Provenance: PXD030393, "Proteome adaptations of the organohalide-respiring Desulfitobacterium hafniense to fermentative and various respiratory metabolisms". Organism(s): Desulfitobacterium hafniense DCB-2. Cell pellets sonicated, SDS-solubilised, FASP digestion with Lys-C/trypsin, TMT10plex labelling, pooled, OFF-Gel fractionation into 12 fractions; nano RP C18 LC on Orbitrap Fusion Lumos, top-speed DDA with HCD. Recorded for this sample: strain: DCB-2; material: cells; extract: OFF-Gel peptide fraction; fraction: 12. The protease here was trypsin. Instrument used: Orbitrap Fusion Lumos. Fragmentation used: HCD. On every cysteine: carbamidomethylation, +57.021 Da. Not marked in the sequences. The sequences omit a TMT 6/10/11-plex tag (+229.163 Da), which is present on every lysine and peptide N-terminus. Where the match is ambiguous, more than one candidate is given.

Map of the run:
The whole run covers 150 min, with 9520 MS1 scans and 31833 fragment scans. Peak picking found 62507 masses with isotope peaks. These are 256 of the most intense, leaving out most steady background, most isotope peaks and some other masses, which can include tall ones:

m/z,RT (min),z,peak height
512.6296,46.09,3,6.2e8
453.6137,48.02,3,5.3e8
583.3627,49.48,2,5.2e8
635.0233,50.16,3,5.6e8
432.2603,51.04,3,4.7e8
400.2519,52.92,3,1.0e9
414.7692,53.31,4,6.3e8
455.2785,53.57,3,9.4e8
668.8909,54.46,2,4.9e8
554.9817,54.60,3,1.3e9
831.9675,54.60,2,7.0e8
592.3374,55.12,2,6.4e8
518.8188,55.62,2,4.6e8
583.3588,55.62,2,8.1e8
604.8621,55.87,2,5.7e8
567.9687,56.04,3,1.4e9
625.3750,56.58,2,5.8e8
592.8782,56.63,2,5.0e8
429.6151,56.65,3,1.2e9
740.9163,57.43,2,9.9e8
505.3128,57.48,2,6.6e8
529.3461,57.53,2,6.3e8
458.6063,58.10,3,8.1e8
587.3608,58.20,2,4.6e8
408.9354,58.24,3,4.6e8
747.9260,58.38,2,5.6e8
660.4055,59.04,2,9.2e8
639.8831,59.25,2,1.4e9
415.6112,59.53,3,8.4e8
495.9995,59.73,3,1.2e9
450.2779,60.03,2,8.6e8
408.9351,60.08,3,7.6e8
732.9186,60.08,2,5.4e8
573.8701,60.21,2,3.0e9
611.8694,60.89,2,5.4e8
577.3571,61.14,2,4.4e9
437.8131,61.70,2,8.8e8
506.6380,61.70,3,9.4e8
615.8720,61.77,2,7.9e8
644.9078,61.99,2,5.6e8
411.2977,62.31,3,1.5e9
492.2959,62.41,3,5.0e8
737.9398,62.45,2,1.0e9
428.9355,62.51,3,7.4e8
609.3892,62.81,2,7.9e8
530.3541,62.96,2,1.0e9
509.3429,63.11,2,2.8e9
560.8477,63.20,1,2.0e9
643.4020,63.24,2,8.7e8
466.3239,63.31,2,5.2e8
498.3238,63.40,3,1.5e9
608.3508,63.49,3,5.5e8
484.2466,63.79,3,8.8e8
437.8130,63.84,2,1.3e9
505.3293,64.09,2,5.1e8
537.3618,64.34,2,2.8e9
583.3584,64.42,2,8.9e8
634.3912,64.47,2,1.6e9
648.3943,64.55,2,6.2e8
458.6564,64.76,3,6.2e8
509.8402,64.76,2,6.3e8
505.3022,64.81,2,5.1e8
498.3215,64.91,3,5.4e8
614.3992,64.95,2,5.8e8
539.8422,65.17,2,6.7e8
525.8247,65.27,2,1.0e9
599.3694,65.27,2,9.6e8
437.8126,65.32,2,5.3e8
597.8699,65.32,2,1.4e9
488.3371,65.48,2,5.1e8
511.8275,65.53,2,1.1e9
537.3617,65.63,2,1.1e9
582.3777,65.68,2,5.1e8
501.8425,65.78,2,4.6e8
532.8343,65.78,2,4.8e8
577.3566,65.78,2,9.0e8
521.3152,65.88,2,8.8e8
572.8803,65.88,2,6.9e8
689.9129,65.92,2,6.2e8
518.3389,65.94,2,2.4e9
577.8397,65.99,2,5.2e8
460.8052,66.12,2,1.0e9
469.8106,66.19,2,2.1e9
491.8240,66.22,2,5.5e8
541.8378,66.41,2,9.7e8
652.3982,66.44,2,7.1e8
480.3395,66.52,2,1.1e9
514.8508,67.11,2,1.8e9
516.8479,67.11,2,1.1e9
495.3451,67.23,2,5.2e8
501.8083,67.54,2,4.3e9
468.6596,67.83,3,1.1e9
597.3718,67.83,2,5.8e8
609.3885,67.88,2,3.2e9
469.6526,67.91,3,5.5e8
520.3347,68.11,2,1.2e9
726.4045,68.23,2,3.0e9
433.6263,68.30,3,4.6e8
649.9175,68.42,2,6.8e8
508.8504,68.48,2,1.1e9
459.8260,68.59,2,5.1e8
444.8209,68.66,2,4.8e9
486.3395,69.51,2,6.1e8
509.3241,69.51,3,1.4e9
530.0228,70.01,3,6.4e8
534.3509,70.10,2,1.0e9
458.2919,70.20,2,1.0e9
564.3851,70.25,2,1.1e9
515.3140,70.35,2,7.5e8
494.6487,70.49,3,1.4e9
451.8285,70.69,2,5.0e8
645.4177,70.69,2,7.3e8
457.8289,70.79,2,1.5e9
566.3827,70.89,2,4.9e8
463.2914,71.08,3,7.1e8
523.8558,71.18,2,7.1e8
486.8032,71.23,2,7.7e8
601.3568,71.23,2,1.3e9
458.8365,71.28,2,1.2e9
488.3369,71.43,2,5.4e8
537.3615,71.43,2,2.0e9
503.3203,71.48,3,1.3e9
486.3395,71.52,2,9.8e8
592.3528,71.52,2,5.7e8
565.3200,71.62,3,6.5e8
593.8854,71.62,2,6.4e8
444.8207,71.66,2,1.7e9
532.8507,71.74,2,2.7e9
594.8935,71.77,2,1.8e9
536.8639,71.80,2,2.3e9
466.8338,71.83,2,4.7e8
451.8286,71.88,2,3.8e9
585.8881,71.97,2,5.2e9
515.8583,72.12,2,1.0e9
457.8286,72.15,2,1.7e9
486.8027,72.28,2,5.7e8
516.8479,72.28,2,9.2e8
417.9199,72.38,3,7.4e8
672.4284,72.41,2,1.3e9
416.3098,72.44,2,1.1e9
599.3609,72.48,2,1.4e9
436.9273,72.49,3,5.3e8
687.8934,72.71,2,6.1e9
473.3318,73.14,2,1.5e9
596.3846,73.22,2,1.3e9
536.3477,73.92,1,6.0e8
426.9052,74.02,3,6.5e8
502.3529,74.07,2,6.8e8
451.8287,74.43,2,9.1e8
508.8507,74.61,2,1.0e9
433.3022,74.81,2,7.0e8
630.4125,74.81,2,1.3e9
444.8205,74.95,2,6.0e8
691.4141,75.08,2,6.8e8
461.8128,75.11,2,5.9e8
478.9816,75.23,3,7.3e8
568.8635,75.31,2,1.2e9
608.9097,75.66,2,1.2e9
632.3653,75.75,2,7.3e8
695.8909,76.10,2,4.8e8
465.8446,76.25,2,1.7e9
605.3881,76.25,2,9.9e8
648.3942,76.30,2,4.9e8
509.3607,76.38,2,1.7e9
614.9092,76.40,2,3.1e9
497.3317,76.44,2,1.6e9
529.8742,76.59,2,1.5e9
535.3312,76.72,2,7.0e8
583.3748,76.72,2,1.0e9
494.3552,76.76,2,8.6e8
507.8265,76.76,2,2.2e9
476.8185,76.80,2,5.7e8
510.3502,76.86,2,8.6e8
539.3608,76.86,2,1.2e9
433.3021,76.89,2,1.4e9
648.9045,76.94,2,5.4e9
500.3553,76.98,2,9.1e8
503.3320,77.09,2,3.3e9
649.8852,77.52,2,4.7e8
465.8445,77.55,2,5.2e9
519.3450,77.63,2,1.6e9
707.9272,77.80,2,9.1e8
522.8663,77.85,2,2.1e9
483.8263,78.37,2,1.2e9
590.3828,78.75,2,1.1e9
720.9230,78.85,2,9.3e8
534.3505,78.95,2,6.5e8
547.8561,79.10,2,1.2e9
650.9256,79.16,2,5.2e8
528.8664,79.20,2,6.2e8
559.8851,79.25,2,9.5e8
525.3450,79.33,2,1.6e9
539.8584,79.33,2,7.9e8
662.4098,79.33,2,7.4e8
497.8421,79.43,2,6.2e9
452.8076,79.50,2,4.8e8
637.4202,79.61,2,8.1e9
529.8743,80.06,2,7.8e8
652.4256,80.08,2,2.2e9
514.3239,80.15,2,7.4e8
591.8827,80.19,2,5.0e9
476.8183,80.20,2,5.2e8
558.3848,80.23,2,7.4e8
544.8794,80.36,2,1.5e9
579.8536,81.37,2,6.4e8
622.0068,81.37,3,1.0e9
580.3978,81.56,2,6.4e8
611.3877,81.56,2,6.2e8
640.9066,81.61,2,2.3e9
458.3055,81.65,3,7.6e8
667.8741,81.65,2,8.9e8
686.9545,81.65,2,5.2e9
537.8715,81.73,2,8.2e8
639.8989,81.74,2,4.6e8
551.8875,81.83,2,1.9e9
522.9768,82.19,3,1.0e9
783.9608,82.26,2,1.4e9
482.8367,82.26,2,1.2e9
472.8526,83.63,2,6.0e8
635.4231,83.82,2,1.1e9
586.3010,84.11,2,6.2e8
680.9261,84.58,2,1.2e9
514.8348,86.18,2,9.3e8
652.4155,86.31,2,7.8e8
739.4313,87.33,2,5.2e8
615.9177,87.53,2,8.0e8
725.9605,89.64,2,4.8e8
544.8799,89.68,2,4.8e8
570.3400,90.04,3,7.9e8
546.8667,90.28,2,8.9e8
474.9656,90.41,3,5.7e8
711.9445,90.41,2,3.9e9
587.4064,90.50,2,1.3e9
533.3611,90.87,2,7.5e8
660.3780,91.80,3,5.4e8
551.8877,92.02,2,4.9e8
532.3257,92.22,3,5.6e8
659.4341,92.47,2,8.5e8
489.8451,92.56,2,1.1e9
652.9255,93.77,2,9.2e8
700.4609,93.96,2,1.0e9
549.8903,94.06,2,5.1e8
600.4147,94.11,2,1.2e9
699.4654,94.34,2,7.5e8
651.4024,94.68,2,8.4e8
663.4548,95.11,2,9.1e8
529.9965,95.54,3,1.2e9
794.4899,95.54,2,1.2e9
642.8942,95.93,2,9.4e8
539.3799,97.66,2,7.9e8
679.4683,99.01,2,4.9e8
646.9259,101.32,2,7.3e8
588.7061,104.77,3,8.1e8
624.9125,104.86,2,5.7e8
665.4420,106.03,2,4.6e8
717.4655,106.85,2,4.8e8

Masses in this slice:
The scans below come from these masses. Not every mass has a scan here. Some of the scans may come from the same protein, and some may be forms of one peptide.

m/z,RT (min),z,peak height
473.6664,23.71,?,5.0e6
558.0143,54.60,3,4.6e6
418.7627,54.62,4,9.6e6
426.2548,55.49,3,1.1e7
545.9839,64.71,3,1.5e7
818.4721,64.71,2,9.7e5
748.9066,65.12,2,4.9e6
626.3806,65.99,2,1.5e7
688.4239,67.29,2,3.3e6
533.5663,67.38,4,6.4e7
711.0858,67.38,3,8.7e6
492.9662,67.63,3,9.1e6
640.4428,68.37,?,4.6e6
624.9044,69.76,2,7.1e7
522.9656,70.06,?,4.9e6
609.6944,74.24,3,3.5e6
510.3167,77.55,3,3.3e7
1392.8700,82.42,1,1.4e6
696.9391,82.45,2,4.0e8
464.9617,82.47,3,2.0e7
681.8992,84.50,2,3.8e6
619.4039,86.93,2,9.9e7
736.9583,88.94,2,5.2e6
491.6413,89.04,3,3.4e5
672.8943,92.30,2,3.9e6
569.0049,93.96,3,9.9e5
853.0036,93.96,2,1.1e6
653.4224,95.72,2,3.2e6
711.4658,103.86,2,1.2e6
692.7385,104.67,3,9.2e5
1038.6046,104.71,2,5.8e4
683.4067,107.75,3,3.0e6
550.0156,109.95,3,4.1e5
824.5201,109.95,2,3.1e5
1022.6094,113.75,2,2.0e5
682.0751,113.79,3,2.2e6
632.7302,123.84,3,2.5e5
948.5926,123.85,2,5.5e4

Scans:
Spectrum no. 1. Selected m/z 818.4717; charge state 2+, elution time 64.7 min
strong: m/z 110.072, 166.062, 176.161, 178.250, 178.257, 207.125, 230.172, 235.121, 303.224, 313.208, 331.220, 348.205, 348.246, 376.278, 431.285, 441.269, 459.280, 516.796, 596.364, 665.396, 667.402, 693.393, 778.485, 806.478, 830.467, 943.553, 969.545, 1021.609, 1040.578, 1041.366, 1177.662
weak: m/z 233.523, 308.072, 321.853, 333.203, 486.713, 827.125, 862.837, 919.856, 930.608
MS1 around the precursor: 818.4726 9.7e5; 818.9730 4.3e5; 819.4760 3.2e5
Ranking:
1. TQPHIYAGYK (confidence 0.99)
Marked peaks: 110.072 is imm(H); 207.125 is PH-CO internal; 230.172 is intact tag; 235.121 is PH internal; 303.224 is a1; 331.220 is b1; 348.205 is PHI internal; 376.278 is y1; 431.285 is a2; 441.269 is b2-H2O; 459.280 is b2; 596.364 is y3; 665.396 is a4; 667.402 is y4; 693.393 is b4; 778.485 is a5; 806.478 is b5; 830.467 is y5; 943.553 is y6; 969.545 is b6; 1040.578 is b7; 1177.662 is y8

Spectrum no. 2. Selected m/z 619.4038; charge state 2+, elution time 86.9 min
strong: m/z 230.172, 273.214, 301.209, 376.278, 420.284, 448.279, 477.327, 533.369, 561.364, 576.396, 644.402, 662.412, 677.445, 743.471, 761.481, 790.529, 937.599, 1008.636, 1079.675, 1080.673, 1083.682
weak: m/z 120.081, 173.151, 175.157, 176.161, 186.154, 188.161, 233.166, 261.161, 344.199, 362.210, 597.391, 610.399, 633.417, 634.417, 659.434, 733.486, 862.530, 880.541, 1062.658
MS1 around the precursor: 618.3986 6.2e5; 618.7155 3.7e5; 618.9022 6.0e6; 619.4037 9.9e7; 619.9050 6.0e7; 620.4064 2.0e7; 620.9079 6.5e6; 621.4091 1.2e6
Ranking:
1. AFITVTK (confidence 0.99)
Marked peaks: 120.081 is imm(F); 230.172 is intact tag; 233.166 is FI-CO internal; 261.161 is FI internal; 273.214 is a1; 301.209 is b1; 344.199 is FIT-H2O internal; 362.210 is FIT internal; 376.278 is y1; 420.284 is a2; 448.279 is b2; 477.327 is y2; 533.369 is a3; 561.364 is b3; 576.396 is y3; 610.399 is precursor-H2O 2+; 634.417 is a4; 644.402 is b4-H2O; 659.434 is y4-H2O; 662.412 is b4; 677.445 is y4; 733.486 is a5; 743.471 is b5-H2O; 761.481 is b5; 790.529 is y5; 862.530 is b6; 937.599 is y6

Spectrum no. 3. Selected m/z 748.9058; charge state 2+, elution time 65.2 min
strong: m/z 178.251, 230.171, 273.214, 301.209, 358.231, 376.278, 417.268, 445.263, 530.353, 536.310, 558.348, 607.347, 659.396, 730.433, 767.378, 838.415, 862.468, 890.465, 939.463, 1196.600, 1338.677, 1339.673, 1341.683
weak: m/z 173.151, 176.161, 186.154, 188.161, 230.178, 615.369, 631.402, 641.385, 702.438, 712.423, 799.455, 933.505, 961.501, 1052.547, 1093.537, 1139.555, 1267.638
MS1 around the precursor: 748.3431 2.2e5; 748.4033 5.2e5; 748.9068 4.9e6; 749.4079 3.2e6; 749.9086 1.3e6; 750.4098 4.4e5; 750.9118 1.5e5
Ranking:
1. AGSLTACACK (confidence 0.99)
Marked peaks: 230.171 is intact tag; 273.214 is a1; 301.209 is b1; 358.231 is b2; 376.278 is y1; 417.268 is a3; 445.263 is b3; 530.353 is a4; 536.310 is y2; 558.348 is b4; 607.347 is y3; 631.402 is a5; 641.385 is b5-H2O; 659.396 is b5; 702.438 is a6; 712.423 is b6-H2O; 730.433 is b6; 767.378 is y4; 838.415 is y5; 862.468 is a7; 890.465 is b7; 933.505 is a8; 939.463 is y6; 961.501 is b8; 1052.547 is y7; 1196.600 is y9

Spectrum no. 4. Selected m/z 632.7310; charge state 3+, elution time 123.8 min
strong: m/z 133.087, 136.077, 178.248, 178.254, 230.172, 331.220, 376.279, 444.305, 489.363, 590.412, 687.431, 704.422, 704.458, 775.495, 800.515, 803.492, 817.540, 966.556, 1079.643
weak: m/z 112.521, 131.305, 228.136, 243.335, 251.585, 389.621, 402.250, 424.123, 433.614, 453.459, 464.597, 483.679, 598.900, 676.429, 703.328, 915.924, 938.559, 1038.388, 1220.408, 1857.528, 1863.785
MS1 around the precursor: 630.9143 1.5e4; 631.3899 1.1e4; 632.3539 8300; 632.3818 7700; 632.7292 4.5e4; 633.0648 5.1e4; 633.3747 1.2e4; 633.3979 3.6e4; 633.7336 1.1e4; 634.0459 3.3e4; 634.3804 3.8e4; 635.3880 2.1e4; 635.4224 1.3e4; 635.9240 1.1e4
Ranking:
1. TLPYVYLLNTLK (confidence 0.99)
Marked peaks: 136.077 is imm(Y); 228.136 is LN internal; 230.172 is intact tag; 331.220 is b1; 376.279 is y1; 444.305 is b2; 489.363 is y2; 590.412 is y3; 676.429 is a4; 687.431 is y4-NH3; 704.422 is b4; 704.458 is y4; 775.495 is a5; 800.515 is y5-NH3; 803.492 is b5; 817.540 is y5; 938.559 is a6; 966.556 is b6; 1079.643 is b7

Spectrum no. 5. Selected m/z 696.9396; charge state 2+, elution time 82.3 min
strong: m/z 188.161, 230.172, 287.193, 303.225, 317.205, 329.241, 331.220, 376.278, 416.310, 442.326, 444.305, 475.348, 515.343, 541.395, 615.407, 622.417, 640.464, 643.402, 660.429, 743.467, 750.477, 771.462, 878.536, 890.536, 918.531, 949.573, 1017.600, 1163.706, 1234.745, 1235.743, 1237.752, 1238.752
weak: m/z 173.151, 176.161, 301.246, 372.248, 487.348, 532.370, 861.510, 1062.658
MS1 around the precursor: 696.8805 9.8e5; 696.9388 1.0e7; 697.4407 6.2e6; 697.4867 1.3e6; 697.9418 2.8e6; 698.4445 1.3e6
Ranking:
1. TIAQQFVK (confidence 0.99)
Marked peaks: 230.172 is intact tag; 303.225 is a1; 331.220 is b1; 376.278 is y1; 416.310 is a2; 444.305 is b2; 475.348 is y2; 487.348 is a3; 515.343 is b3; 615.407 is a4; 622.417 is y3; 643.402 is b4; 743.467 is a5; 750.477 is y4; 771.462 is b5; 861.510 is y5-NH3; 878.536 is y5; 890.536 is a6; 918.531 is b6; 949.573 is y6; 1017.600 is b7; 1062.658 is y7

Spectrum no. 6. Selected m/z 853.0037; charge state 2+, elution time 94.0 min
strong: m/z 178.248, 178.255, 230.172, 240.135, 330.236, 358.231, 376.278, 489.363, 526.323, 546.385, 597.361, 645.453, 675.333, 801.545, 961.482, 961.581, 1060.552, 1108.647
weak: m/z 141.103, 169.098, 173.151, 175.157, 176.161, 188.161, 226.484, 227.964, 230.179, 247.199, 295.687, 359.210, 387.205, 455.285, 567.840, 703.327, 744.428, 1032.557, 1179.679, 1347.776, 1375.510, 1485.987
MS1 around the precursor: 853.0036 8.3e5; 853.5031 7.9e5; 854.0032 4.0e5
Ranking:
1. QPAAFCGVVGLK (confidence 0.99)
Marked peaks: 141.103 is PA-CO internal; 169.098 is PA internal; 230.172 is intact tag; 240.135 is PAA internal; 330.236 is a1; 358.231 is b1; 376.278 is y1; 387.205 is PAAF internal; 455.285 is b2; 489.363 is y2; 526.323 is b3; 546.385 is y3; 597.361 is b4; 645.453 is y4; 744.428 is b5; 801.545 is y6; 961.482 is b7; 961.581 is y7; 1032.557 is a8; 1060.552 is b8; 1108.647 is y8; 1179.679 is y9; 1347.776 is y11

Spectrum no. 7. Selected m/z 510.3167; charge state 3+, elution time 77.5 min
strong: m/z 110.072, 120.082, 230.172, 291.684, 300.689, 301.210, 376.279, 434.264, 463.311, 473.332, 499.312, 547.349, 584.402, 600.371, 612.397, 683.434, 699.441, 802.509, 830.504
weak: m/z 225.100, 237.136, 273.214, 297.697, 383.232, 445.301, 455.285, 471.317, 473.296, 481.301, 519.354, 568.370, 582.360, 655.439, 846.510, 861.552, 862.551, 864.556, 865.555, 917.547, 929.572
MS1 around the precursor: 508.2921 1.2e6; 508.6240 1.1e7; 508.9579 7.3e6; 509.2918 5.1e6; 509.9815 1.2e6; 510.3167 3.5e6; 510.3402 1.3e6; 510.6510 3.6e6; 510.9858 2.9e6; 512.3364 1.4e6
Ranking:
1. APTIAFVHSK (confidence 0.99)
Marked peaks: 110.072 is imm(H); 120.082 is imm(F); 225.100 is HS internal; 230.172 is intact tag; 237.136 is VH internal; 273.214 is a1; 291.684 is y3-H2O 2+; 300.689 is y3 2+; 301.210 is b1; 376.279 is y1; 383.232 is PTIA internal; 445.301 is y2-H2O; 463.311 is y2; 471.317 is a3; 481.301 is b3-H2O; 499.312 is b3; 582.360 is y3-H2O; 584.402 is a4; 600.371 is y3; 612.397 is b4; 655.439 is a5; 683.434 is b5; 699.441 is y4; 802.509 is a6; 830.504 is b6; 846.510 is y5; 917.547 is y6; 929.572 is b7

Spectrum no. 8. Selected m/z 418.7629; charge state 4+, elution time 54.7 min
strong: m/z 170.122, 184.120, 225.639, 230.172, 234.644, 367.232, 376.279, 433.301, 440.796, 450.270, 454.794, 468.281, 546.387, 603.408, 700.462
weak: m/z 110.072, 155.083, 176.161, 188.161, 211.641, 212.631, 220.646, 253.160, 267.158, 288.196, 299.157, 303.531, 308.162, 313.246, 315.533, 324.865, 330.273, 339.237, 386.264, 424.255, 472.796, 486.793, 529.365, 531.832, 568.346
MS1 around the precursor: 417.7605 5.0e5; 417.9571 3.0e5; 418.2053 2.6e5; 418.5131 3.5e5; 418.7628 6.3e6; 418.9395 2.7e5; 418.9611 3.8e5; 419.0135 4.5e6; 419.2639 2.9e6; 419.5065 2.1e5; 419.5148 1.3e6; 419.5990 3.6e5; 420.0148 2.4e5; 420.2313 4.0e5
Ranking:
1. HTM(+15.99)KPGLGK (confidence 0.99)
Marked peaks: 110.072 is imm(H); 155.083 is PG internal; 184.120 is b1 2+; 225.639 is b2-H2O 2+; 230.172 is intact tag; 234.644 is b2 2+; 299.157 is b3-H2O 2+; 308.162 is b3 2+; 324.865 is b4 3+; 339.237 is a1; 367.232 is b1; 376.279 is y1; 433.301 is y2; 450.270 is b2-H2O; 468.281 is b2; 486.793 is b4 2+; 529.365 is y6 2+; 546.387 is y3; 603.408 is y4; 700.462 is y5

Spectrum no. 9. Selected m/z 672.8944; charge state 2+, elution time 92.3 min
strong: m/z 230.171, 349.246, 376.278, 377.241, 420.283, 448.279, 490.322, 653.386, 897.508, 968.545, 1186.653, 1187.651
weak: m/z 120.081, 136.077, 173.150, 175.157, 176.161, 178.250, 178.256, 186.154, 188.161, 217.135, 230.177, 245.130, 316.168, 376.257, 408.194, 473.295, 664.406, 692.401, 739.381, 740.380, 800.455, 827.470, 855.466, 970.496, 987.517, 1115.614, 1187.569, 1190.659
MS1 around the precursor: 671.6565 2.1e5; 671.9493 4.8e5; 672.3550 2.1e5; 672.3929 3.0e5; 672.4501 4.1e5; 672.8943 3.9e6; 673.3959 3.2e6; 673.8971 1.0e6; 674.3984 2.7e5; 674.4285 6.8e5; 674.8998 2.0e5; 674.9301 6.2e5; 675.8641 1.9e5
Ranking:
1. FAPFYNK (confidence 0.99)
Marked peaks: 120.081 is imm(F); 136.077 is imm(Y); 217.135 is PF-CO internal; 230.171 is intact tag; 245.130 is PF internal; 316.168 is APF internal; 349.246 is a1; 376.278 is y1; 377.241 is b1; 408.194 is PFY internal; 420.283 is a2; 448.279 is b2; 473.295 is y2-NH3; 490.322 is y2; 653.386 is y3; 664.406 is a4; 692.401 is b4; 800.455 is y4; 827.470 is a5; 855.466 is b5; 897.508 is y5; 968.545 is y6

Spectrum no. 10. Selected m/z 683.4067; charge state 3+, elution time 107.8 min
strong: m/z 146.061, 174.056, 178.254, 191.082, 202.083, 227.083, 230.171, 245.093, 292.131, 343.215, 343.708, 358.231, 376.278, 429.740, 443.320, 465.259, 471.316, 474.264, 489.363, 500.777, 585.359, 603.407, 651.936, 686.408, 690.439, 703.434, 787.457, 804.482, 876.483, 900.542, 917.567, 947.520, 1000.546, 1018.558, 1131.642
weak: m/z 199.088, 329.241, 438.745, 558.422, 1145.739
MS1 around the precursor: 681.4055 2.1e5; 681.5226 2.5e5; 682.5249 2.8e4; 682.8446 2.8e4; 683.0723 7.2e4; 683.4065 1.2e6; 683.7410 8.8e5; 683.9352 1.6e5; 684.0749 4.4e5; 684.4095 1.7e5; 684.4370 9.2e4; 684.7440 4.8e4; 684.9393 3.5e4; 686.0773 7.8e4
Ranking:
1. QINTW(+3.99)AAILNSNIK (confidence 0.90)
Marked peaks: 202.083 is NS internal; 230.171 is intact tag; 292.131 is TW(+3.99) internal; 358.231 is b1; 376.278 is y1; 443.320 is a2; 471.316 is b2; 489.363 is y2; 585.359 is b3; 603.407 is y3; 686.408 is b4; 690.439 is y4; 787.457 is y5-NH3; 804.482 is y5; 876.483 is b5; 900.542 is y6-NH3; 917.567 is y6; 947.520 is b6; 1000.546 is b7-H2O; 1018.558 is b7; 1131.642 is b8

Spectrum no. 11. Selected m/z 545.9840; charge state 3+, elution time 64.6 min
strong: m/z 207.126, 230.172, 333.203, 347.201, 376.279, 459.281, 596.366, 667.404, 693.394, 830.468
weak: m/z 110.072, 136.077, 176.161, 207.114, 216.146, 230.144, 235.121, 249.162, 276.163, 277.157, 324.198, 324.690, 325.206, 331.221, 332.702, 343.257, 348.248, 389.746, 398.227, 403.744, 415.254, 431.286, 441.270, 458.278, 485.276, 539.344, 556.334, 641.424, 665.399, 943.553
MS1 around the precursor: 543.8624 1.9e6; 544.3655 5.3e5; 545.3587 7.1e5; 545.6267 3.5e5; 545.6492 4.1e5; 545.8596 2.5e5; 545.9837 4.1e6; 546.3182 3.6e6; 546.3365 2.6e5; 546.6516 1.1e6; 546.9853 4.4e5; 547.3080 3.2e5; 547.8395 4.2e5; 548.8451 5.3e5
Same neutral mass as scan 1, at another charge and at about the same time. The peaks in common include scan 1's b1, b2, b4, y1, y3, y4, y5 and y6.
Ranking:
1. TQPHIYAGYK (confidence 0.99)
Marked peaks: 110.072 is imm(H); 136.077 is imm(Y); 207.126 is PH-CO internal; 230.172 is intact tag; 235.121 is PH internal; 249.162 is IY-CO internal; 277.157 is IY internal; 331.221 is b1; 347.201 is b4 2+; 376.279 is y1; 403.744 is b5 2+; 431.286 is a2; 441.270 is b2-H2O; 459.281 is b2; 485.276 is b6 2+; 539.344 is y2; 556.334 is b3; 596.366 is y3; 665.399 is a4; 667.404 is y4; 693.394 is b4; 830.468 is y5; 943.553 is y6

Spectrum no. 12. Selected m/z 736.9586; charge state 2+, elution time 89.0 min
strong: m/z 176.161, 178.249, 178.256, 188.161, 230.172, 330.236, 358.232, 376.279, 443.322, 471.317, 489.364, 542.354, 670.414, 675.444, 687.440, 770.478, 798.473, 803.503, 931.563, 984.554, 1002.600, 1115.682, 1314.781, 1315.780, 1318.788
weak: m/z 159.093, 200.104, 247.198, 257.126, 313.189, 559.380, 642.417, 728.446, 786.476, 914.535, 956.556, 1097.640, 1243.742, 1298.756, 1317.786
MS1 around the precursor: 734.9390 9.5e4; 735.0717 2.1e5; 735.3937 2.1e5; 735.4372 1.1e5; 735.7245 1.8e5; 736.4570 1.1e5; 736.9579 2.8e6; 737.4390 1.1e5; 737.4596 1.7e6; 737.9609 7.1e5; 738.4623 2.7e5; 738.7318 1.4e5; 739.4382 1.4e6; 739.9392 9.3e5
Ranking:
1. QIAQQWLK (confidence 0.99)
Marked peaks: 159.093 is imm(W); 200.104 is AQ internal; 230.172 is intact tag; 257.126 is QQ internal; 313.189 is IAQ internal; 330.236 is a1; 358.232 is b1; 376.279 is y1; 443.322 is a2; 471.317 is b2; 489.364 is y2; 542.354 is b3; 642.417 is a4; 670.414 is b4; 675.444 is y3; 728.446 is precursor-NH3 2+; 770.478 is a5; 786.476 is y4-NH3; 798.473 is b5; 803.503 is y4; 914.535 is y5-NH3; 931.563 is y5; 956.556 is a6; 984.554 is b6; 1002.600 is y6; 1097.640 is b7; 1115.682 is y7

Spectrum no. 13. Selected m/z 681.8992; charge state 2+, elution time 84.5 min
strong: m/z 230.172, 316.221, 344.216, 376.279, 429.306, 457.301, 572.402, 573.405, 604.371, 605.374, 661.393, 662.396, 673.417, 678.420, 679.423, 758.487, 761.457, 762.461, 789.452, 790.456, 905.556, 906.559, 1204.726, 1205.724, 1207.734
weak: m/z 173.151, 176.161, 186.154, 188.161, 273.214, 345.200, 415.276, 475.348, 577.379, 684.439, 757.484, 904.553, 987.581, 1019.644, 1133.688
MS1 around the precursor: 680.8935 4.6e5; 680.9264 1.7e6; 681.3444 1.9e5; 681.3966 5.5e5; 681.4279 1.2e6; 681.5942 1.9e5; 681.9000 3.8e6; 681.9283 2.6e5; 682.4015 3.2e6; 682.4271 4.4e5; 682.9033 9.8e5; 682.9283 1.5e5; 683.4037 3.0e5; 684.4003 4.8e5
Ranking: unknown

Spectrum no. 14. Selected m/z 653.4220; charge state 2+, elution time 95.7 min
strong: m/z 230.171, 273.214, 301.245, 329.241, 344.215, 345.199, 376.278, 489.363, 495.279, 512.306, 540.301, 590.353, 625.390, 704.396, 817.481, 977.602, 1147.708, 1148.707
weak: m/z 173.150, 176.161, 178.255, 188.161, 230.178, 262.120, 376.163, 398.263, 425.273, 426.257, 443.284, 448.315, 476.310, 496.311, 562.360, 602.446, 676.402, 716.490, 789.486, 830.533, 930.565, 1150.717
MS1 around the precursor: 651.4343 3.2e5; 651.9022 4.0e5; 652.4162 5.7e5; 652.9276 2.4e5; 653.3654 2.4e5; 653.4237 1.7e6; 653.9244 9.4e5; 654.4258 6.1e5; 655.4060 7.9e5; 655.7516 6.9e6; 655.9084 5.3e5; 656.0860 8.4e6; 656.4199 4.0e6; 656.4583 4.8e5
Ranking:
1. VFNNILK (confidence 0.99)
Marked peaks: 230.171 is intact tag; 301.245 is a1; 329.241 is b1; 376.163 is FNN internal; 376.278 is y1; 448.315 is a2; 476.310 is b2; 489.363 is y2; 562.360 is a3; 590.353 is b3; 602.446 is y3; 676.402 is a4; 704.396 is b4; 716.490 is y4; 789.486 is a5; 817.481 is b5; 830.533 is y5; 930.565 is b6; 977.602 is y6

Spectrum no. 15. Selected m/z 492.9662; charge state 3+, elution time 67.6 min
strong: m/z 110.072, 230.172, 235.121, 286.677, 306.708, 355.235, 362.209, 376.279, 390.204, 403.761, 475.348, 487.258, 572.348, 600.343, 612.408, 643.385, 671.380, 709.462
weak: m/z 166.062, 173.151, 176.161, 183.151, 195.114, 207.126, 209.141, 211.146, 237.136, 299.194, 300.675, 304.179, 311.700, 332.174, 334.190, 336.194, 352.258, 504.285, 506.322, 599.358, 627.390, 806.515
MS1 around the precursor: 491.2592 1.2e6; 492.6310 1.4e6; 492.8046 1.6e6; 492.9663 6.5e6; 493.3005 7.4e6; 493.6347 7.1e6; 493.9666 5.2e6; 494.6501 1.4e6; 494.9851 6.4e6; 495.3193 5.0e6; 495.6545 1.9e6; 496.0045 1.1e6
Ranking:
1. CPIAPPHVK (confidence 0.99)
Marked peaks: 110.072 is imm(H); 183.151 is PI-CO internal; 195.114 is PP internal; 207.126 is PH-CO internal; 209.141 is HV-CO internal; 211.146 is PI internal; 230.172 is intact tag; 235.121 is PH internal; 237.136 is HV internal; 306.708 is y3 2+; 332.174 is PPH internal; 334.190 is PHV internal; 355.235 is y4 2+; 362.209 is a1; 376.279 is y1; 390.204 is b1; 403.761 is y5 2+; 475.348 is y2; 487.258 is b2; 572.348 is a3; 600.343 is b3; 612.408 is y3; 643.385 is a4; 671.380 is b4; 709.462 is y4; 806.515 is y5

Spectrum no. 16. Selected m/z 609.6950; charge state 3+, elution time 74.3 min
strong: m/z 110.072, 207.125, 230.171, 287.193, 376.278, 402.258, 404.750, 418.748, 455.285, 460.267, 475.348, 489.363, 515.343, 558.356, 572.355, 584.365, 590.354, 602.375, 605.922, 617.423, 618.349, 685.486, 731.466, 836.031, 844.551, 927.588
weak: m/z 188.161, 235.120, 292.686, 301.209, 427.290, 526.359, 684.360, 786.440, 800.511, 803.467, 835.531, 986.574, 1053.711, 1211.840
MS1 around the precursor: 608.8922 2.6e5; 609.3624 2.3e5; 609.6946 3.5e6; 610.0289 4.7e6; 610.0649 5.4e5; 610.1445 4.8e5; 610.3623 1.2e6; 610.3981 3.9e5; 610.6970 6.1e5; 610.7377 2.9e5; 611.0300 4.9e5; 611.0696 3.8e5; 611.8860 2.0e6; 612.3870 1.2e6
Ranking:
1. ATISPHM(+15.99)LNQLK (confidence 0.99)
Marked peaks: 110.072 is imm(H); 207.125 is PH-CO internal; 230.171 is intact tag; 235.120 is PH internal; 301.209 is b1; 376.278 is y1; 402.258 is b2; 418.748 is b6 2+; 489.363 is y2; 515.343 is b3; 584.365 is b4-H2O; 602.375 is b4; 617.423 is y3; 731.466 is y4; 844.551 is y5; 927.588 is y6-CH4SO
Looks chimeric with: GPAYPAKPIVK, charge 3, m/z 610.06; its peaks: 455.285 is b3; 475.348 is y2; 618.349 is b4; 685.486 is y4; 786.440 is b6

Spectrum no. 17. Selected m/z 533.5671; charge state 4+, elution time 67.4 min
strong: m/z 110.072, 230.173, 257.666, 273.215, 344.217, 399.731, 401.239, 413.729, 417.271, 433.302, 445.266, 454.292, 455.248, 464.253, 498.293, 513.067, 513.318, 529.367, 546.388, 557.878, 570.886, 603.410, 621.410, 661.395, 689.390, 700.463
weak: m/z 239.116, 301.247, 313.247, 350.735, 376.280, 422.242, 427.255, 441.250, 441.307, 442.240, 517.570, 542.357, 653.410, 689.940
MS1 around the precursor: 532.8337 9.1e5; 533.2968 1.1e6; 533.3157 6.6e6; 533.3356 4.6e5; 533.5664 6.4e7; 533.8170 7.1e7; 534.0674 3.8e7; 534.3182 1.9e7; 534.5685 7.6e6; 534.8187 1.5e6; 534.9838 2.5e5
Compared with scan 8, the neutral mass is about 459.22 Da heavier. Recurring here: scan 8's y1, y2, y3, y4, y5 and y6 2+. Shifted by that mass, divided by the ion's charge: that scan's b1 2+ to 413.729 (b5 2+ here), b2 2+ to 464.253 (b6 2+ here).
Ranking:
1. NTPFHTM(+15.99)KPGLGK (confidence 0.99)
Marked peaks: 110.072 is imm(H); 230.173 is intact tag; 239.116 is HT internal; 344.217 is b1; 350.735 is y5 2+; 376.280 is y1; 413.729 is b5 2+; 417.271 is a2; 427.255 is b2-H2O; 433.302 is y2; 445.266 is b2; 455.248 is b6-H2O 2+; 464.253 is b6 2+; 517.570 is precursor-CH4SO 4+; 529.367 is y6 2+; 546.388 is y3; 603.410 is y4; 621.410 is y8-CH4SO 2+; 653.410 is y8 2+; 661.395 is a4; 689.390 is b4; 700.463 is y5

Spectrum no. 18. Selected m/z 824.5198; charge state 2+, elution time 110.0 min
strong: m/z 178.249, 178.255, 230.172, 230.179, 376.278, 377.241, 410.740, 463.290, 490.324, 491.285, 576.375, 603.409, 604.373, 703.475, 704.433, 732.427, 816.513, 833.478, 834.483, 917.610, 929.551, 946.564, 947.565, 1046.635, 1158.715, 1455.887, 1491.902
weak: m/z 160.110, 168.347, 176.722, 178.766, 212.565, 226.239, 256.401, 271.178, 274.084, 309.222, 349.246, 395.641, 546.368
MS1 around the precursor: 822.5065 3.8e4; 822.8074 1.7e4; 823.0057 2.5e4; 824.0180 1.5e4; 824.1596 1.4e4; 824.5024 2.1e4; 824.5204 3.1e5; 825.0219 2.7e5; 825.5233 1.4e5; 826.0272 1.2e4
Ranking:
1. FNLQTIVLNK (confidence 0.99)
Marked peaks: 230.172 is intact tag; 349.246 is a1; 376.278 is y1; 377.241 is b1; 463.290 is a2; 490.324 is y2; 491.285 is b2; 576.375 is a3; 603.409 is y3; 604.373 is b3; 704.433 is a4; 732.427 is b4; 833.478 is b5; 946.564 is b6; 1158.715 is b8

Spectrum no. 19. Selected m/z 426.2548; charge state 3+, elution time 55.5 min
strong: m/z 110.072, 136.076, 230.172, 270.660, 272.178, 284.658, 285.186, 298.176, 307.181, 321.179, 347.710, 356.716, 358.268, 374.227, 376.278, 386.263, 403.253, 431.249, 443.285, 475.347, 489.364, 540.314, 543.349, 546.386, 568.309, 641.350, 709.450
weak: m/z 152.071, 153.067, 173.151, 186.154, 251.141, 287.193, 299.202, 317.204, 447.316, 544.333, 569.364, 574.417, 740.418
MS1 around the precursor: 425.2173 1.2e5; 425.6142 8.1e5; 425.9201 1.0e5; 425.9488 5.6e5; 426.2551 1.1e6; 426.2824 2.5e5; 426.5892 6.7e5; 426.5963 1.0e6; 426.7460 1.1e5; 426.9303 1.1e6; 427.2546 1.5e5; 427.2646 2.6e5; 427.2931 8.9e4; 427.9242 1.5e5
Ranking:
1. SGGHYGIK (confidence 0.99)
Marked peaks: 110.072 is imm(H); 136.076 is imm(Y); 230.172 is intact tag; 284.658 is b4 2+; 317.204 is b1; 358.268 is y1-H2O; 374.227 is b2; 376.278 is y1; 403.253 is a3; 431.249 is b3; 489.364 is y2; 540.314 is a4; 546.386 is y3; 568.309 is b4; 709.450 is y4

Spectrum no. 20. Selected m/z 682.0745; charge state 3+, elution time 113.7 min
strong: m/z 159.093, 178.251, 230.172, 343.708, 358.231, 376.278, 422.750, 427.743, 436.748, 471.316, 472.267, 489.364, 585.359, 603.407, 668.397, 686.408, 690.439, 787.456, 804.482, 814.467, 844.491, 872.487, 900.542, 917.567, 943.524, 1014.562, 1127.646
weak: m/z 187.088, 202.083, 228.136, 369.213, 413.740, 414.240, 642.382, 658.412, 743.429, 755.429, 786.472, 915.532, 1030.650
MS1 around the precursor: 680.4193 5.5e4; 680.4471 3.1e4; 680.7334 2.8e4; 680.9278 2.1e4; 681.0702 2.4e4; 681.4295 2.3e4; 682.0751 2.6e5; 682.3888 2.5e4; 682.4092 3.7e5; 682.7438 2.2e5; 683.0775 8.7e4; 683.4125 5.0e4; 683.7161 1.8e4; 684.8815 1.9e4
Compared with scan 10, the neutral mass is about 4.00 Da lighter. Recurring here: that scan's b3, b4, y1, y2, y3, y4, y5 and y6. Moved by the same mass: that scan's b5 to 872.487, b6 to 943.524, b7 to 1014.562, b8 to 1127.646.
Ranking:
1. QINTWAAILNSNIK (confidence 0.99)
Marked peaks: 159.093 is imm(W); 202.083 is NS internal; 228.136 is IN internal; 230.172 is intact tag; 358.231 is b1; 376.278 is y1; 471.316 is b2; 489.364 is y2; 585.359 is b3; 603.407 is y3; 658.412 is a4; 668.397 is b4-H2O; 686.408 is b4; 690.439 is y4; 786.472 is y5-H2O; 787.456 is y12 2+; 804.482 is y5; 844.491 is a5; 872.487 is b5; 900.542 is y6-NH3; 915.532 is a6; 917.567 is y6; 943.524 is b6; 1014.562 is b7; 1030.650 is y7; 1127.646 is b8

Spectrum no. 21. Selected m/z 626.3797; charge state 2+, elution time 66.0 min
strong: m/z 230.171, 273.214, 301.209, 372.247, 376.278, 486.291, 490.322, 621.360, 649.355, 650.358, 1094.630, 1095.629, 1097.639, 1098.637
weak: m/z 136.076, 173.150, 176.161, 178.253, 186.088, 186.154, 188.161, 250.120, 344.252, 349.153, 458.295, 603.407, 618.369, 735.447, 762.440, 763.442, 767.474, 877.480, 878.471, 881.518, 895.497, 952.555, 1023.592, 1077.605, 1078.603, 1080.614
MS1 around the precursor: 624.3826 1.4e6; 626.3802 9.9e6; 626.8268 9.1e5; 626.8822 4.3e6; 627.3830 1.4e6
Ranking:
1. AANYINK (confidence 0.99)
Marked peaks: 136.076 is imm(Y); 230.171 is intact tag; 273.214 is a1; 301.209 is b1; 344.252 is a2; 349.153 is ANY internal; 372.247 is b2; 376.278 is y1; 458.295 is a3; 486.291 is b3; 490.322 is y2; 603.407 is y3; 621.360 is a4; 649.355 is b4; 762.440 is b5

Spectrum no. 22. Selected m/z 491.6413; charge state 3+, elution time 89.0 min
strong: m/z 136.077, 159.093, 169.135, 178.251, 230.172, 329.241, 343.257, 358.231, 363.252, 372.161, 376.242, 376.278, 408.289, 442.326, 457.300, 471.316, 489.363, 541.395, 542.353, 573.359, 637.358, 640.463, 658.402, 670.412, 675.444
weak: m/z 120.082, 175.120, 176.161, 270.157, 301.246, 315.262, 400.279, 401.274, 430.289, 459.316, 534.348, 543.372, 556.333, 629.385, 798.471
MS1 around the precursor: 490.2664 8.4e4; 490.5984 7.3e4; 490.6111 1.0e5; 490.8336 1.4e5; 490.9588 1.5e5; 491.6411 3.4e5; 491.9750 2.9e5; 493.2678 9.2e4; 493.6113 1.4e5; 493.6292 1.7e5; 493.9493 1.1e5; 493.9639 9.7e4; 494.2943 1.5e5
The same neutral mass as scan 12, at another charge and at about the same time. Shared peaks include that scan's b1, b2, b3, b4, b5, y1, y2 and y3.
Ranking:
1. QIAQQWLK (confidence 0.99)
Marked peaks: 159.093 is imm(W); 230.172 is intact tag; 358.231 is b1; 376.278 is y1; 471.316 is b2; 489.363 is y2; 542.353 is b3; 670.412 is b4; 675.444 is y3; 798.471 is b5

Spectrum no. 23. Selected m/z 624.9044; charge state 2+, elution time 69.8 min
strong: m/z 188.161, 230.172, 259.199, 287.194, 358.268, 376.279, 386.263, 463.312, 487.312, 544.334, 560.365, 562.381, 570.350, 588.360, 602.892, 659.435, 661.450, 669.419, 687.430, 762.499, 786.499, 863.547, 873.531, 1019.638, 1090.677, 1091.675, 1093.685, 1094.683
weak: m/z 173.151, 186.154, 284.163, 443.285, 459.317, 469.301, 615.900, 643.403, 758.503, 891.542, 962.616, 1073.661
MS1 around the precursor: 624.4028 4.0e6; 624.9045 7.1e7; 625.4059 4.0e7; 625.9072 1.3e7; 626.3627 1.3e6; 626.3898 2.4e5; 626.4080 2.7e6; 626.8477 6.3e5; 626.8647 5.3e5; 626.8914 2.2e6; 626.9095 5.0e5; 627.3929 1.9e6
Ranking:
1. GVTTVVSK (confidence 0.99)
Marked peaks: 230.172 is intact tag; 259.199 is a1; 287.194 is b1; 358.268 is a2; 376.279 is y1; 386.263 is b2; 459.317 is a3; 463.312 is y2; 469.301 is b3-H2O; 487.312 is b3; 560.365 is a4; 562.381 is y3; 570.350 is b4-H2O; 588.360 is b4; 615.900 is precursor-H2O 2+; 659.435 is a5; 661.450 is y4; 669.419 is b5-H2O; 687.430 is b5; 758.503 is a6; 762.499 is y5; 786.499 is b6; 863.547 is y6; 873.531 is b7; 962.616 is y7

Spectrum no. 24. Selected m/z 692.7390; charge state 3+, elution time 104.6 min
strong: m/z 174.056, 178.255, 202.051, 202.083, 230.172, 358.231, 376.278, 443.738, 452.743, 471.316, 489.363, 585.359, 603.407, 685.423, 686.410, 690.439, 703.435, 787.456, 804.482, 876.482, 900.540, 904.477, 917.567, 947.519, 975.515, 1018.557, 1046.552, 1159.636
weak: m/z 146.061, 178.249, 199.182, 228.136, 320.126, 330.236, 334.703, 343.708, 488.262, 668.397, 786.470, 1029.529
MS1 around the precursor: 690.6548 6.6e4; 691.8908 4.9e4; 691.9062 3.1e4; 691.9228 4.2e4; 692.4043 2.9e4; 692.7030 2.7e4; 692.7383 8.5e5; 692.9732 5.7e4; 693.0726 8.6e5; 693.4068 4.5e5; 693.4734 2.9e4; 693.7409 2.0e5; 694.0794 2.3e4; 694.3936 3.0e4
Against scan 20, this peptide measures about 31.99 Da heavier. Shared peaks include scan 20's b3, b4, y1, y2, y3, y4, y5 and y6. Shifted by that mass: that scan's b5 to 904.477, b6 to 975.515, b7 to 1046.552, b8 to 1159.636.
Ranking:
1. QINTW(+31.99)AAILNSNIK (confidence 0.90)
Marked peaks: 202.083 is NS internal; 228.136 is IN internal; 230.172 is intact tag; 320.126 is TW(+31.99) internal; 330.236 is a1; 358.231 is b1; 376.278 is y1; 471.316 is b2; 489.363 is y2; 585.359 is b3; 603.407 is y3; 668.397 is b4-H2O; 686.410 is b4; 690.439 is y4; 786.470 is y5-H2O; 787.456 is y5-NH3; 804.482 is y5; 876.482 is a5; 900.540 is y6-NH3; 904.477 is b5; 917.567 is y6; 947.519 is a6; 975.515 is b6; 1018.557 is a7; 1029.529 is b7-NH3; 1046.552 is b7; 1159.636 is b8

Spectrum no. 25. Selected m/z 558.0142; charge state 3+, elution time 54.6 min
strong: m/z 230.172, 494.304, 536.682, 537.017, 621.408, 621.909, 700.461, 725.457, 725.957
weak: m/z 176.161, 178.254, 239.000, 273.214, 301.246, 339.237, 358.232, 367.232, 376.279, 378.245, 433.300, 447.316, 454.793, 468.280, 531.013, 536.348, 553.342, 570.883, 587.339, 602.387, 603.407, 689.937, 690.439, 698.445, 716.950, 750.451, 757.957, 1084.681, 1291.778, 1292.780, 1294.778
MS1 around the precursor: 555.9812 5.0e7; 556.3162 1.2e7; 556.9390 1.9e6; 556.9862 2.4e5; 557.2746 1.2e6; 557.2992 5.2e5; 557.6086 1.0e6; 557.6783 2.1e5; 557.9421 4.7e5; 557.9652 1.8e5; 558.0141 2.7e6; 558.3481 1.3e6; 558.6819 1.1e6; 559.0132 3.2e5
Same neutral mass as scan 8, at another charge and at about the same time. Recurring here: that scan's b1, b2, y1, y2, y4 and y5.
Ranking:
1. HTM(+15.99)KPGLGK (confidence 0.90)
2. HTMKP(+15.99)GLGK (confidence 0.05)
The fragments leave the site open.
Marked peaks under the best match: 230.172 is intact tag; 339.237 is a1; 367.232 is b1; 376.279 is y1; 433.300 is y2; 468.280 is b2; 536.682 is precursor-CH4SO 3+; 603.407 is y4; 700.461 is y5

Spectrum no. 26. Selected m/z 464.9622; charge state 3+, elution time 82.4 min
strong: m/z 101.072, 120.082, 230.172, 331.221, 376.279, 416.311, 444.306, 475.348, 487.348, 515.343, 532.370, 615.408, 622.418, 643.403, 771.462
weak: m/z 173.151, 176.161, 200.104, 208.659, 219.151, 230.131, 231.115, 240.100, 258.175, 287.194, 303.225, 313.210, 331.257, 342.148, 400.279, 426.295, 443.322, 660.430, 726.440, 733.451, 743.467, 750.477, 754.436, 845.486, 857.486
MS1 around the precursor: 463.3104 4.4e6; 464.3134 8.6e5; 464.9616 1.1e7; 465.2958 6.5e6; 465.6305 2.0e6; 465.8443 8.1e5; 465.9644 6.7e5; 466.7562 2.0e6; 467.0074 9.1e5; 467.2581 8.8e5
The same neutral mass as scan 5, at another charge and at about the same time. Recurring here: that scan's b2, b3, b4, b5, y1, y2, y3 and y4.
Ranking:
1. TIAQQFVK (confidence 0.99)
Marked peaks: 101.072 is imm(Q); 120.082 is imm(F); 200.104 is AQ internal; 230.172 is intact tag; 303.225 is a1; 331.221 is b1; 376.279 is y1; 416.311 is a2; 426.295 is b2-H2O; 444.306 is b2; 475.348 is y2; 487.348 is a3; 515.343 is b3; 615.408 is a4; 622.418 is y3; 643.403 is b4; 733.451 is y4-NH3; 743.467 is a5; 750.477 is y4; 754.436 is b5-NH3; 771.462 is b5

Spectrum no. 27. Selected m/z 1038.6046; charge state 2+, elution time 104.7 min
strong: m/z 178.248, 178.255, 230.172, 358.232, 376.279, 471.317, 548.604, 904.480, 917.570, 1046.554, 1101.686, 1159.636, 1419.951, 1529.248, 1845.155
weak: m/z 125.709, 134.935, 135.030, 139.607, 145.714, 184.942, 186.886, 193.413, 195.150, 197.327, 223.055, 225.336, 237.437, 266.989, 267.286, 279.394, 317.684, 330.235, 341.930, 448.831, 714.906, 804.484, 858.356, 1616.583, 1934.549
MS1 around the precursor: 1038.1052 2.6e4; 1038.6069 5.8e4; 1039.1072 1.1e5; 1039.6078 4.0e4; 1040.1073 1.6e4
The same neutral mass as scan 24, at another charge and at about the same time. The peaks in common include that scan's b1, b2, b5, b7, b8, y1, y5 and y6.
Ranking:
1. QINTW(+31.99)AAILNSNIK (confidence 0.85)
Marked peaks: 230.172 is intact tag; 330.235 is a1; 358.232 is b1; 376.279 is y1; 471.317 is b2; 804.484 is y5; 904.480 is b5; 917.570 is y6; 1046.554 is b7; 1101.686 is y8; 1159.636 is b8

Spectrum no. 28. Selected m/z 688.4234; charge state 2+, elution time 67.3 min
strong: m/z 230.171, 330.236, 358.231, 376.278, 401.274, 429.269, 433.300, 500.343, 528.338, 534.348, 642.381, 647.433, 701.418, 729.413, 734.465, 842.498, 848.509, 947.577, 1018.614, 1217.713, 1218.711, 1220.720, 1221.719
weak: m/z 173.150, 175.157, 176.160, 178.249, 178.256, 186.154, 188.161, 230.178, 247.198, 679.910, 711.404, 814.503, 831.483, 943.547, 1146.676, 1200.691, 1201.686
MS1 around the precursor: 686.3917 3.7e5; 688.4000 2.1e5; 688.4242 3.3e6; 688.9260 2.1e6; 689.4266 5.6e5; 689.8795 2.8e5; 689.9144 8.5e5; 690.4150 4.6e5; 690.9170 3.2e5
Ranking:
1. QAVNSLTGK (confidence 0.99)
Marked peaks: 230.171 is intact tag; 330.236 is a1; 358.231 is b1; 376.278 is y1; 401.274 is a2; 429.269 is b2; 433.300 is y2; 500.343 is a3; 528.338 is b3; 534.348 is y3; 642.381 is b4; 647.433 is y4; 679.910 is precursor-NH3 2+; 701.418 is a5; 711.404 is b5-H2O; 729.413 is b5; 734.465 is y5; 814.503 is a6; 831.483 is y6-NH3; 842.498 is b6; 848.509 is y6; 943.547 is b7; 947.577 is y7; 1018.614 is y8

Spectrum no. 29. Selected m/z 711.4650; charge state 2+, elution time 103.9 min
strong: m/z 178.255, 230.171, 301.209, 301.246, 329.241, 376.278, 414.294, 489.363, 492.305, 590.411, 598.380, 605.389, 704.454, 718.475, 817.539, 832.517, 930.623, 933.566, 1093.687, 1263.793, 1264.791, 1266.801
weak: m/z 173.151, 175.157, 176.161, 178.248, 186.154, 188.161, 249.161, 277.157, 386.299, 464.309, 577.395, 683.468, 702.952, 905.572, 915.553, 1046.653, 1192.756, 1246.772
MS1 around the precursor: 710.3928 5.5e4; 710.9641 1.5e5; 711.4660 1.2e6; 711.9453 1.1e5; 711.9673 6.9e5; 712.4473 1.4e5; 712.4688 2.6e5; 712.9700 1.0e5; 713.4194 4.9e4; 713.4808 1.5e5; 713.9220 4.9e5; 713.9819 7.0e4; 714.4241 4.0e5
Against scan 4, the neutral mass is about 474.26 Da lighter. The peaks in common include that scan's y1, y2, y3, y4 and y5. Moved by the same mass: that scan's b5 to 329.241 (b1 here), b6 to 492.305 (b2 here), b7 to 605.389 (b3 here).
Ranking:
1. VYLLNTLK (confidence 0.99)
Marked peaks: 230.171 is intact tag; 249.161 is YL-CO internal; 277.157 is YL internal; 301.246 is a1; 329.241 is b1; 376.278 is y1; 464.309 is a2; 489.363 is y2; 492.305 is b2; 577.395 is a3; 590.411 is y3; 605.389 is b3; 702.952 is precursor-NH3 2+; 704.454 is y4; 718.475 is b4; 817.539 is y5; 832.517 is b5; 905.572 is a6; 915.553 is b6-H2O; 930.623 is y6; 933.566 is b6; 1046.653 is b7; 1093.687 is y7

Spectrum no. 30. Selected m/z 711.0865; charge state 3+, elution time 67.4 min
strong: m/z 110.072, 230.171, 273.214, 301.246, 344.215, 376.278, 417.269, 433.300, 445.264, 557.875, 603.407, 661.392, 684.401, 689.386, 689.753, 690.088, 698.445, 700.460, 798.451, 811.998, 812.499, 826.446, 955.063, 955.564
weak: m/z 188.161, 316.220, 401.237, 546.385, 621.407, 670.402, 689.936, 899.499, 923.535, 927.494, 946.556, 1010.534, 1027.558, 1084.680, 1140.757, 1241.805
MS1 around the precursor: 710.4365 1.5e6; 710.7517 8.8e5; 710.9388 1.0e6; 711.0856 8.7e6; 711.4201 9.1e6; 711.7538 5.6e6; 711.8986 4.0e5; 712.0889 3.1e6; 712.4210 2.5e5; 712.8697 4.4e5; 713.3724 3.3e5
The same neutral mass as scan 17, at another charge and at about the same time. The peaks in common include that scan's b1, b2, b4, y1, y2, y3, y4 and y5.
Ranking:
1. NTPFHTM(+15.99)KPGLGK (confidence 0.99)
Marked peaks: 110.072 is imm(H); 230.171 is intact tag; 316.220 is a1; 344.215 is b1; 376.278 is y1; 417.269 is a2; 433.300 is y2; 445.264 is b2; 546.385 is y3; 603.407 is y4; 661.392 is a4; 689.386 is b4; 689.753 is precursor-CH4SO 3+; 690.088 is precursor-CH4SO 3+ 13C; 700.460 is y5; 798.451 is a5; 826.446 is b5; 899.499 is a6; 927.494 is b6; 1010.534 is b7-CH4SO; 1140.757 is y7-CH4SO; 1241.805 is y8-CH4SO

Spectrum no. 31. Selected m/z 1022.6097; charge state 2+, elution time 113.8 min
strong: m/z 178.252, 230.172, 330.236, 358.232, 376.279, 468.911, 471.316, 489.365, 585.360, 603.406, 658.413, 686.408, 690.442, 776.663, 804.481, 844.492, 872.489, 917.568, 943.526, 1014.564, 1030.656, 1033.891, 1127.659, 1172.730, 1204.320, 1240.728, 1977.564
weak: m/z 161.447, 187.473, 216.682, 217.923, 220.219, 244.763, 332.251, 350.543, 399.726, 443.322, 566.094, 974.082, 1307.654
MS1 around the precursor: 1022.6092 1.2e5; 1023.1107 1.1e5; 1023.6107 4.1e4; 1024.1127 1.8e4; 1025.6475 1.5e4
The same neutral mass as scan 20, at another charge and at about the same time. Shared peaks include that scan's b8, y1, y2, y3, y4, y5, y6 and y7.
Ranking:
1. QINTWAAILNSNIK (confidence 0.99)
Marked peaks: 230.172 is intact tag; 330.236 is a1; 358.232 is b1; 376.279 is y1; 443.322 is a2; 471.316 is b2; 489.365 is y2; 585.360 is b3; 603.406 is y3; 658.413 is a4; 686.408 is b4; 690.442 is y4; 804.481 is y5; 844.492 is a5; 872.489 is b5; 917.568 is y6; 943.526 is b6; 1014.564 is b7; 1030.656 is y7; 1127.659 is b8; 1172.730 is y9; 1240.728 is b9

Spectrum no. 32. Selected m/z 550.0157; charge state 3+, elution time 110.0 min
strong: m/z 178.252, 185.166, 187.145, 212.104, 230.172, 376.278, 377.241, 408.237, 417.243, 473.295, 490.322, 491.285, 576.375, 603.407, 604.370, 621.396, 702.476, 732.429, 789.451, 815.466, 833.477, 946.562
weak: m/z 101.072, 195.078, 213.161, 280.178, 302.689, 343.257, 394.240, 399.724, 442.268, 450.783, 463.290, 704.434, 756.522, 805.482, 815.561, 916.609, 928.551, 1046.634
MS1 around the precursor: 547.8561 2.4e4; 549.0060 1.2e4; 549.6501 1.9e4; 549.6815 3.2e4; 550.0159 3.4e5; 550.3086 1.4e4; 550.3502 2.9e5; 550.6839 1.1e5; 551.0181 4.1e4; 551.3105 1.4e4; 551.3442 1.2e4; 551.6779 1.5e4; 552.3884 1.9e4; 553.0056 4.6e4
Same neutral mass as scan 18, at another charge and at about the same time. The peaks in common include that scan's b2, b3, b4, b5, b6, y1, y2 and y3.
Ranking:
1. FNLQTIVLNK (confidence 0.99)
Marked peaks: 101.072 is imm(Q); 185.166 is IV-CO internal; 213.161 is IV internal; 230.172 is intact tag; 376.278 is y1; 377.241 is b1; 442.268 is QTIV internal; 463.290 is a2; 473.295 is y2-NH3; 490.322 is y2; 491.285 is b2; 576.375 is a3; 603.407 is y3; 604.370 is b3; 702.476 is y4; 704.434 is a4; 732.429 is b4; 805.482 is a5; 815.466 is b5-H2O; 815.561 is y5; 833.477 is b5; 916.609 is y6; 928.551 is b6-H2O; 946.562 is b6

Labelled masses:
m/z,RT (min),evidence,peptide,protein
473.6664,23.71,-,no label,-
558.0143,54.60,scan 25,HTM(+15.99)KPGLGK (site uncertain),gatA
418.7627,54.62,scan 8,HTM(+15.99)KPGLGK,gatA
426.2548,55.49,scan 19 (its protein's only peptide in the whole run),SGGHYGIK,Stage IV sporulation protein A (B8G2P6) (rests on one peptide)
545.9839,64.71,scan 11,TQPHIYAGYK,Oligopeptidase F (B8G012)
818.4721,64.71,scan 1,TQPHIYAGYK,Oligopeptidase F (B8G012)
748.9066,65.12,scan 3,AGSLTACACK,Geranylgeranyl pyrophosphate synthase-like protein (B8FY62)
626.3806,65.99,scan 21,AANYINK,Prokaryotic membrane lipoprotein lipid attachment site profile (B8G0S2)
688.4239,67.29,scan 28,QAVNSLTGK,ABC transporter substrate-binding protein (B8FWQ6)
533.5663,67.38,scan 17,NTPFHTM(+15.99)KPGLGK,gatA
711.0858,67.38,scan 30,NTPFHTM(+15.99)KPGLGK,gatA
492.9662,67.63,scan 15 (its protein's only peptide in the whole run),CPIAPPHVK,arsC (rests on one peptide)
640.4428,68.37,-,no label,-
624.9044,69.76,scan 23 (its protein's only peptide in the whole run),GVTTVVSK,panC (rests on one peptide)
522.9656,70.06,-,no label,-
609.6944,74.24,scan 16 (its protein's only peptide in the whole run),ATISPHM(+15.99)LNQLK,minE (rests on one peptide)
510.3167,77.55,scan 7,APTIAFVHSK,Prokaryotic membrane lipoprotein lipid attachment site profile (B8G0S2)
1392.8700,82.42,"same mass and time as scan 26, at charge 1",TIAQQFVK,ABC transporter substrate-binding protein (B8FWQ6)
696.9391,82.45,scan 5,TIAQQFVK,ABC transporter substrate-binding protein (B8FWQ6)
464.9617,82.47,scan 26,TIAQQFVK,ABC transporter substrate-binding protein (B8FWQ6)
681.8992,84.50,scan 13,no label,-
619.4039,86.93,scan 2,AFITVTK,gatA
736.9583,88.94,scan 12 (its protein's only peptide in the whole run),QIAQQWLK,DUF1836 domain-containing protein (B8FYK1) (rests on one peptide)
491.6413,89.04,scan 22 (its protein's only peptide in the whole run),QIAQQWLK,DUF1836 domain-containing protein (B8FYK1) (rests on one peptide)
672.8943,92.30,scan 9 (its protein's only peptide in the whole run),FAPFYNK,Helix-turn-helix domain-containing protein (B8G1P7) (rests on one peptide)
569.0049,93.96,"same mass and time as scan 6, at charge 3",QPAAFCGVVGLK,gatA
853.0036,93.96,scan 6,QPAAFCGVVGLK,gatA
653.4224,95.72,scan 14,VFNNILK,histidine kinase (Q24R65)
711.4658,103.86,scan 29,VYLLNTLK,Geranylgeranyl pyrophosphate synthase-like protein (B8FY62)
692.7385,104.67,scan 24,QINTW(+31.99)AAILNSNIK,Oligopeptidase F (B8G012)
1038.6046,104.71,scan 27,QINTW(+31.99)AAILNSNIK,Oligopeptidase F (B8G012)
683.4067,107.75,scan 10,QINTW(+3.99)AAILNSNIK,Oligopeptidase F (B8G012)
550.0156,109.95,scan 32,FNLQTIVLNK,histidine kinase (Q24R65)
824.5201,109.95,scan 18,FNLQTIVLNK,histidine kinase (Q24R65)
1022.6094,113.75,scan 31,QINTWAAILNSNIK,Oligopeptidase F (B8G012)
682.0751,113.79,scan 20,QINTWAAILNSNIK,Oligopeptidase F (B8G012)
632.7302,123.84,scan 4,TLPYVYLLNTLK,Geranylgeranyl pyrophosphate synthase-like protein (B8FY62)
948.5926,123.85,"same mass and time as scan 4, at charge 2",TLPYVYLLNTLK,Geranylgeranyl pyrophosphate synthase-like protein (B8FY62)

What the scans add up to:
- Scans 1, 10, 11, 20, 24, 27 and 31: 2 peptides of Oligopeptidase F (Dhaf_3050, B8G012). These scans cover residues 229-242 and 405-414 of its 599 residues.
- Scans 2, 6, 8, 17, 25 and 30: 4 peptides of Glutamyl-tRNA(Gln) amidotransferase subunit A (gatA, B8FP46). These scans cover residues 42-48, 181-192 and 475-487 of its 491 residues.
- Scans 3, 4 and 29: 3 peptides of Geranylgeranyl pyrophosphate synthase-like protein (Dhaf_0098, B8FY62). These scans cover residues 169-178 and 229-240 of its 318 residues.
- Scans 5, 26 and 28: 2 peptides of ABC transporter substrate-binding protein (Dhaf_4553, B8FWQ6). These scans cover residues 85-92 and 210-218 of its 329 residues.
- Scans 7 and 21: 2 peptides of Prokaryotic membrane lipoprotein lipid attachment site profile (Dhaf_0273, B8G0S2). These scans cover residues 85-94 and 121-127 of its 301 residues.
- Scans 14, 18 and 32: 2 peptides of histidine kinase (DSY3688, Q24R65). These scans cover residues 224-233 and 281-287 of its 392 residues.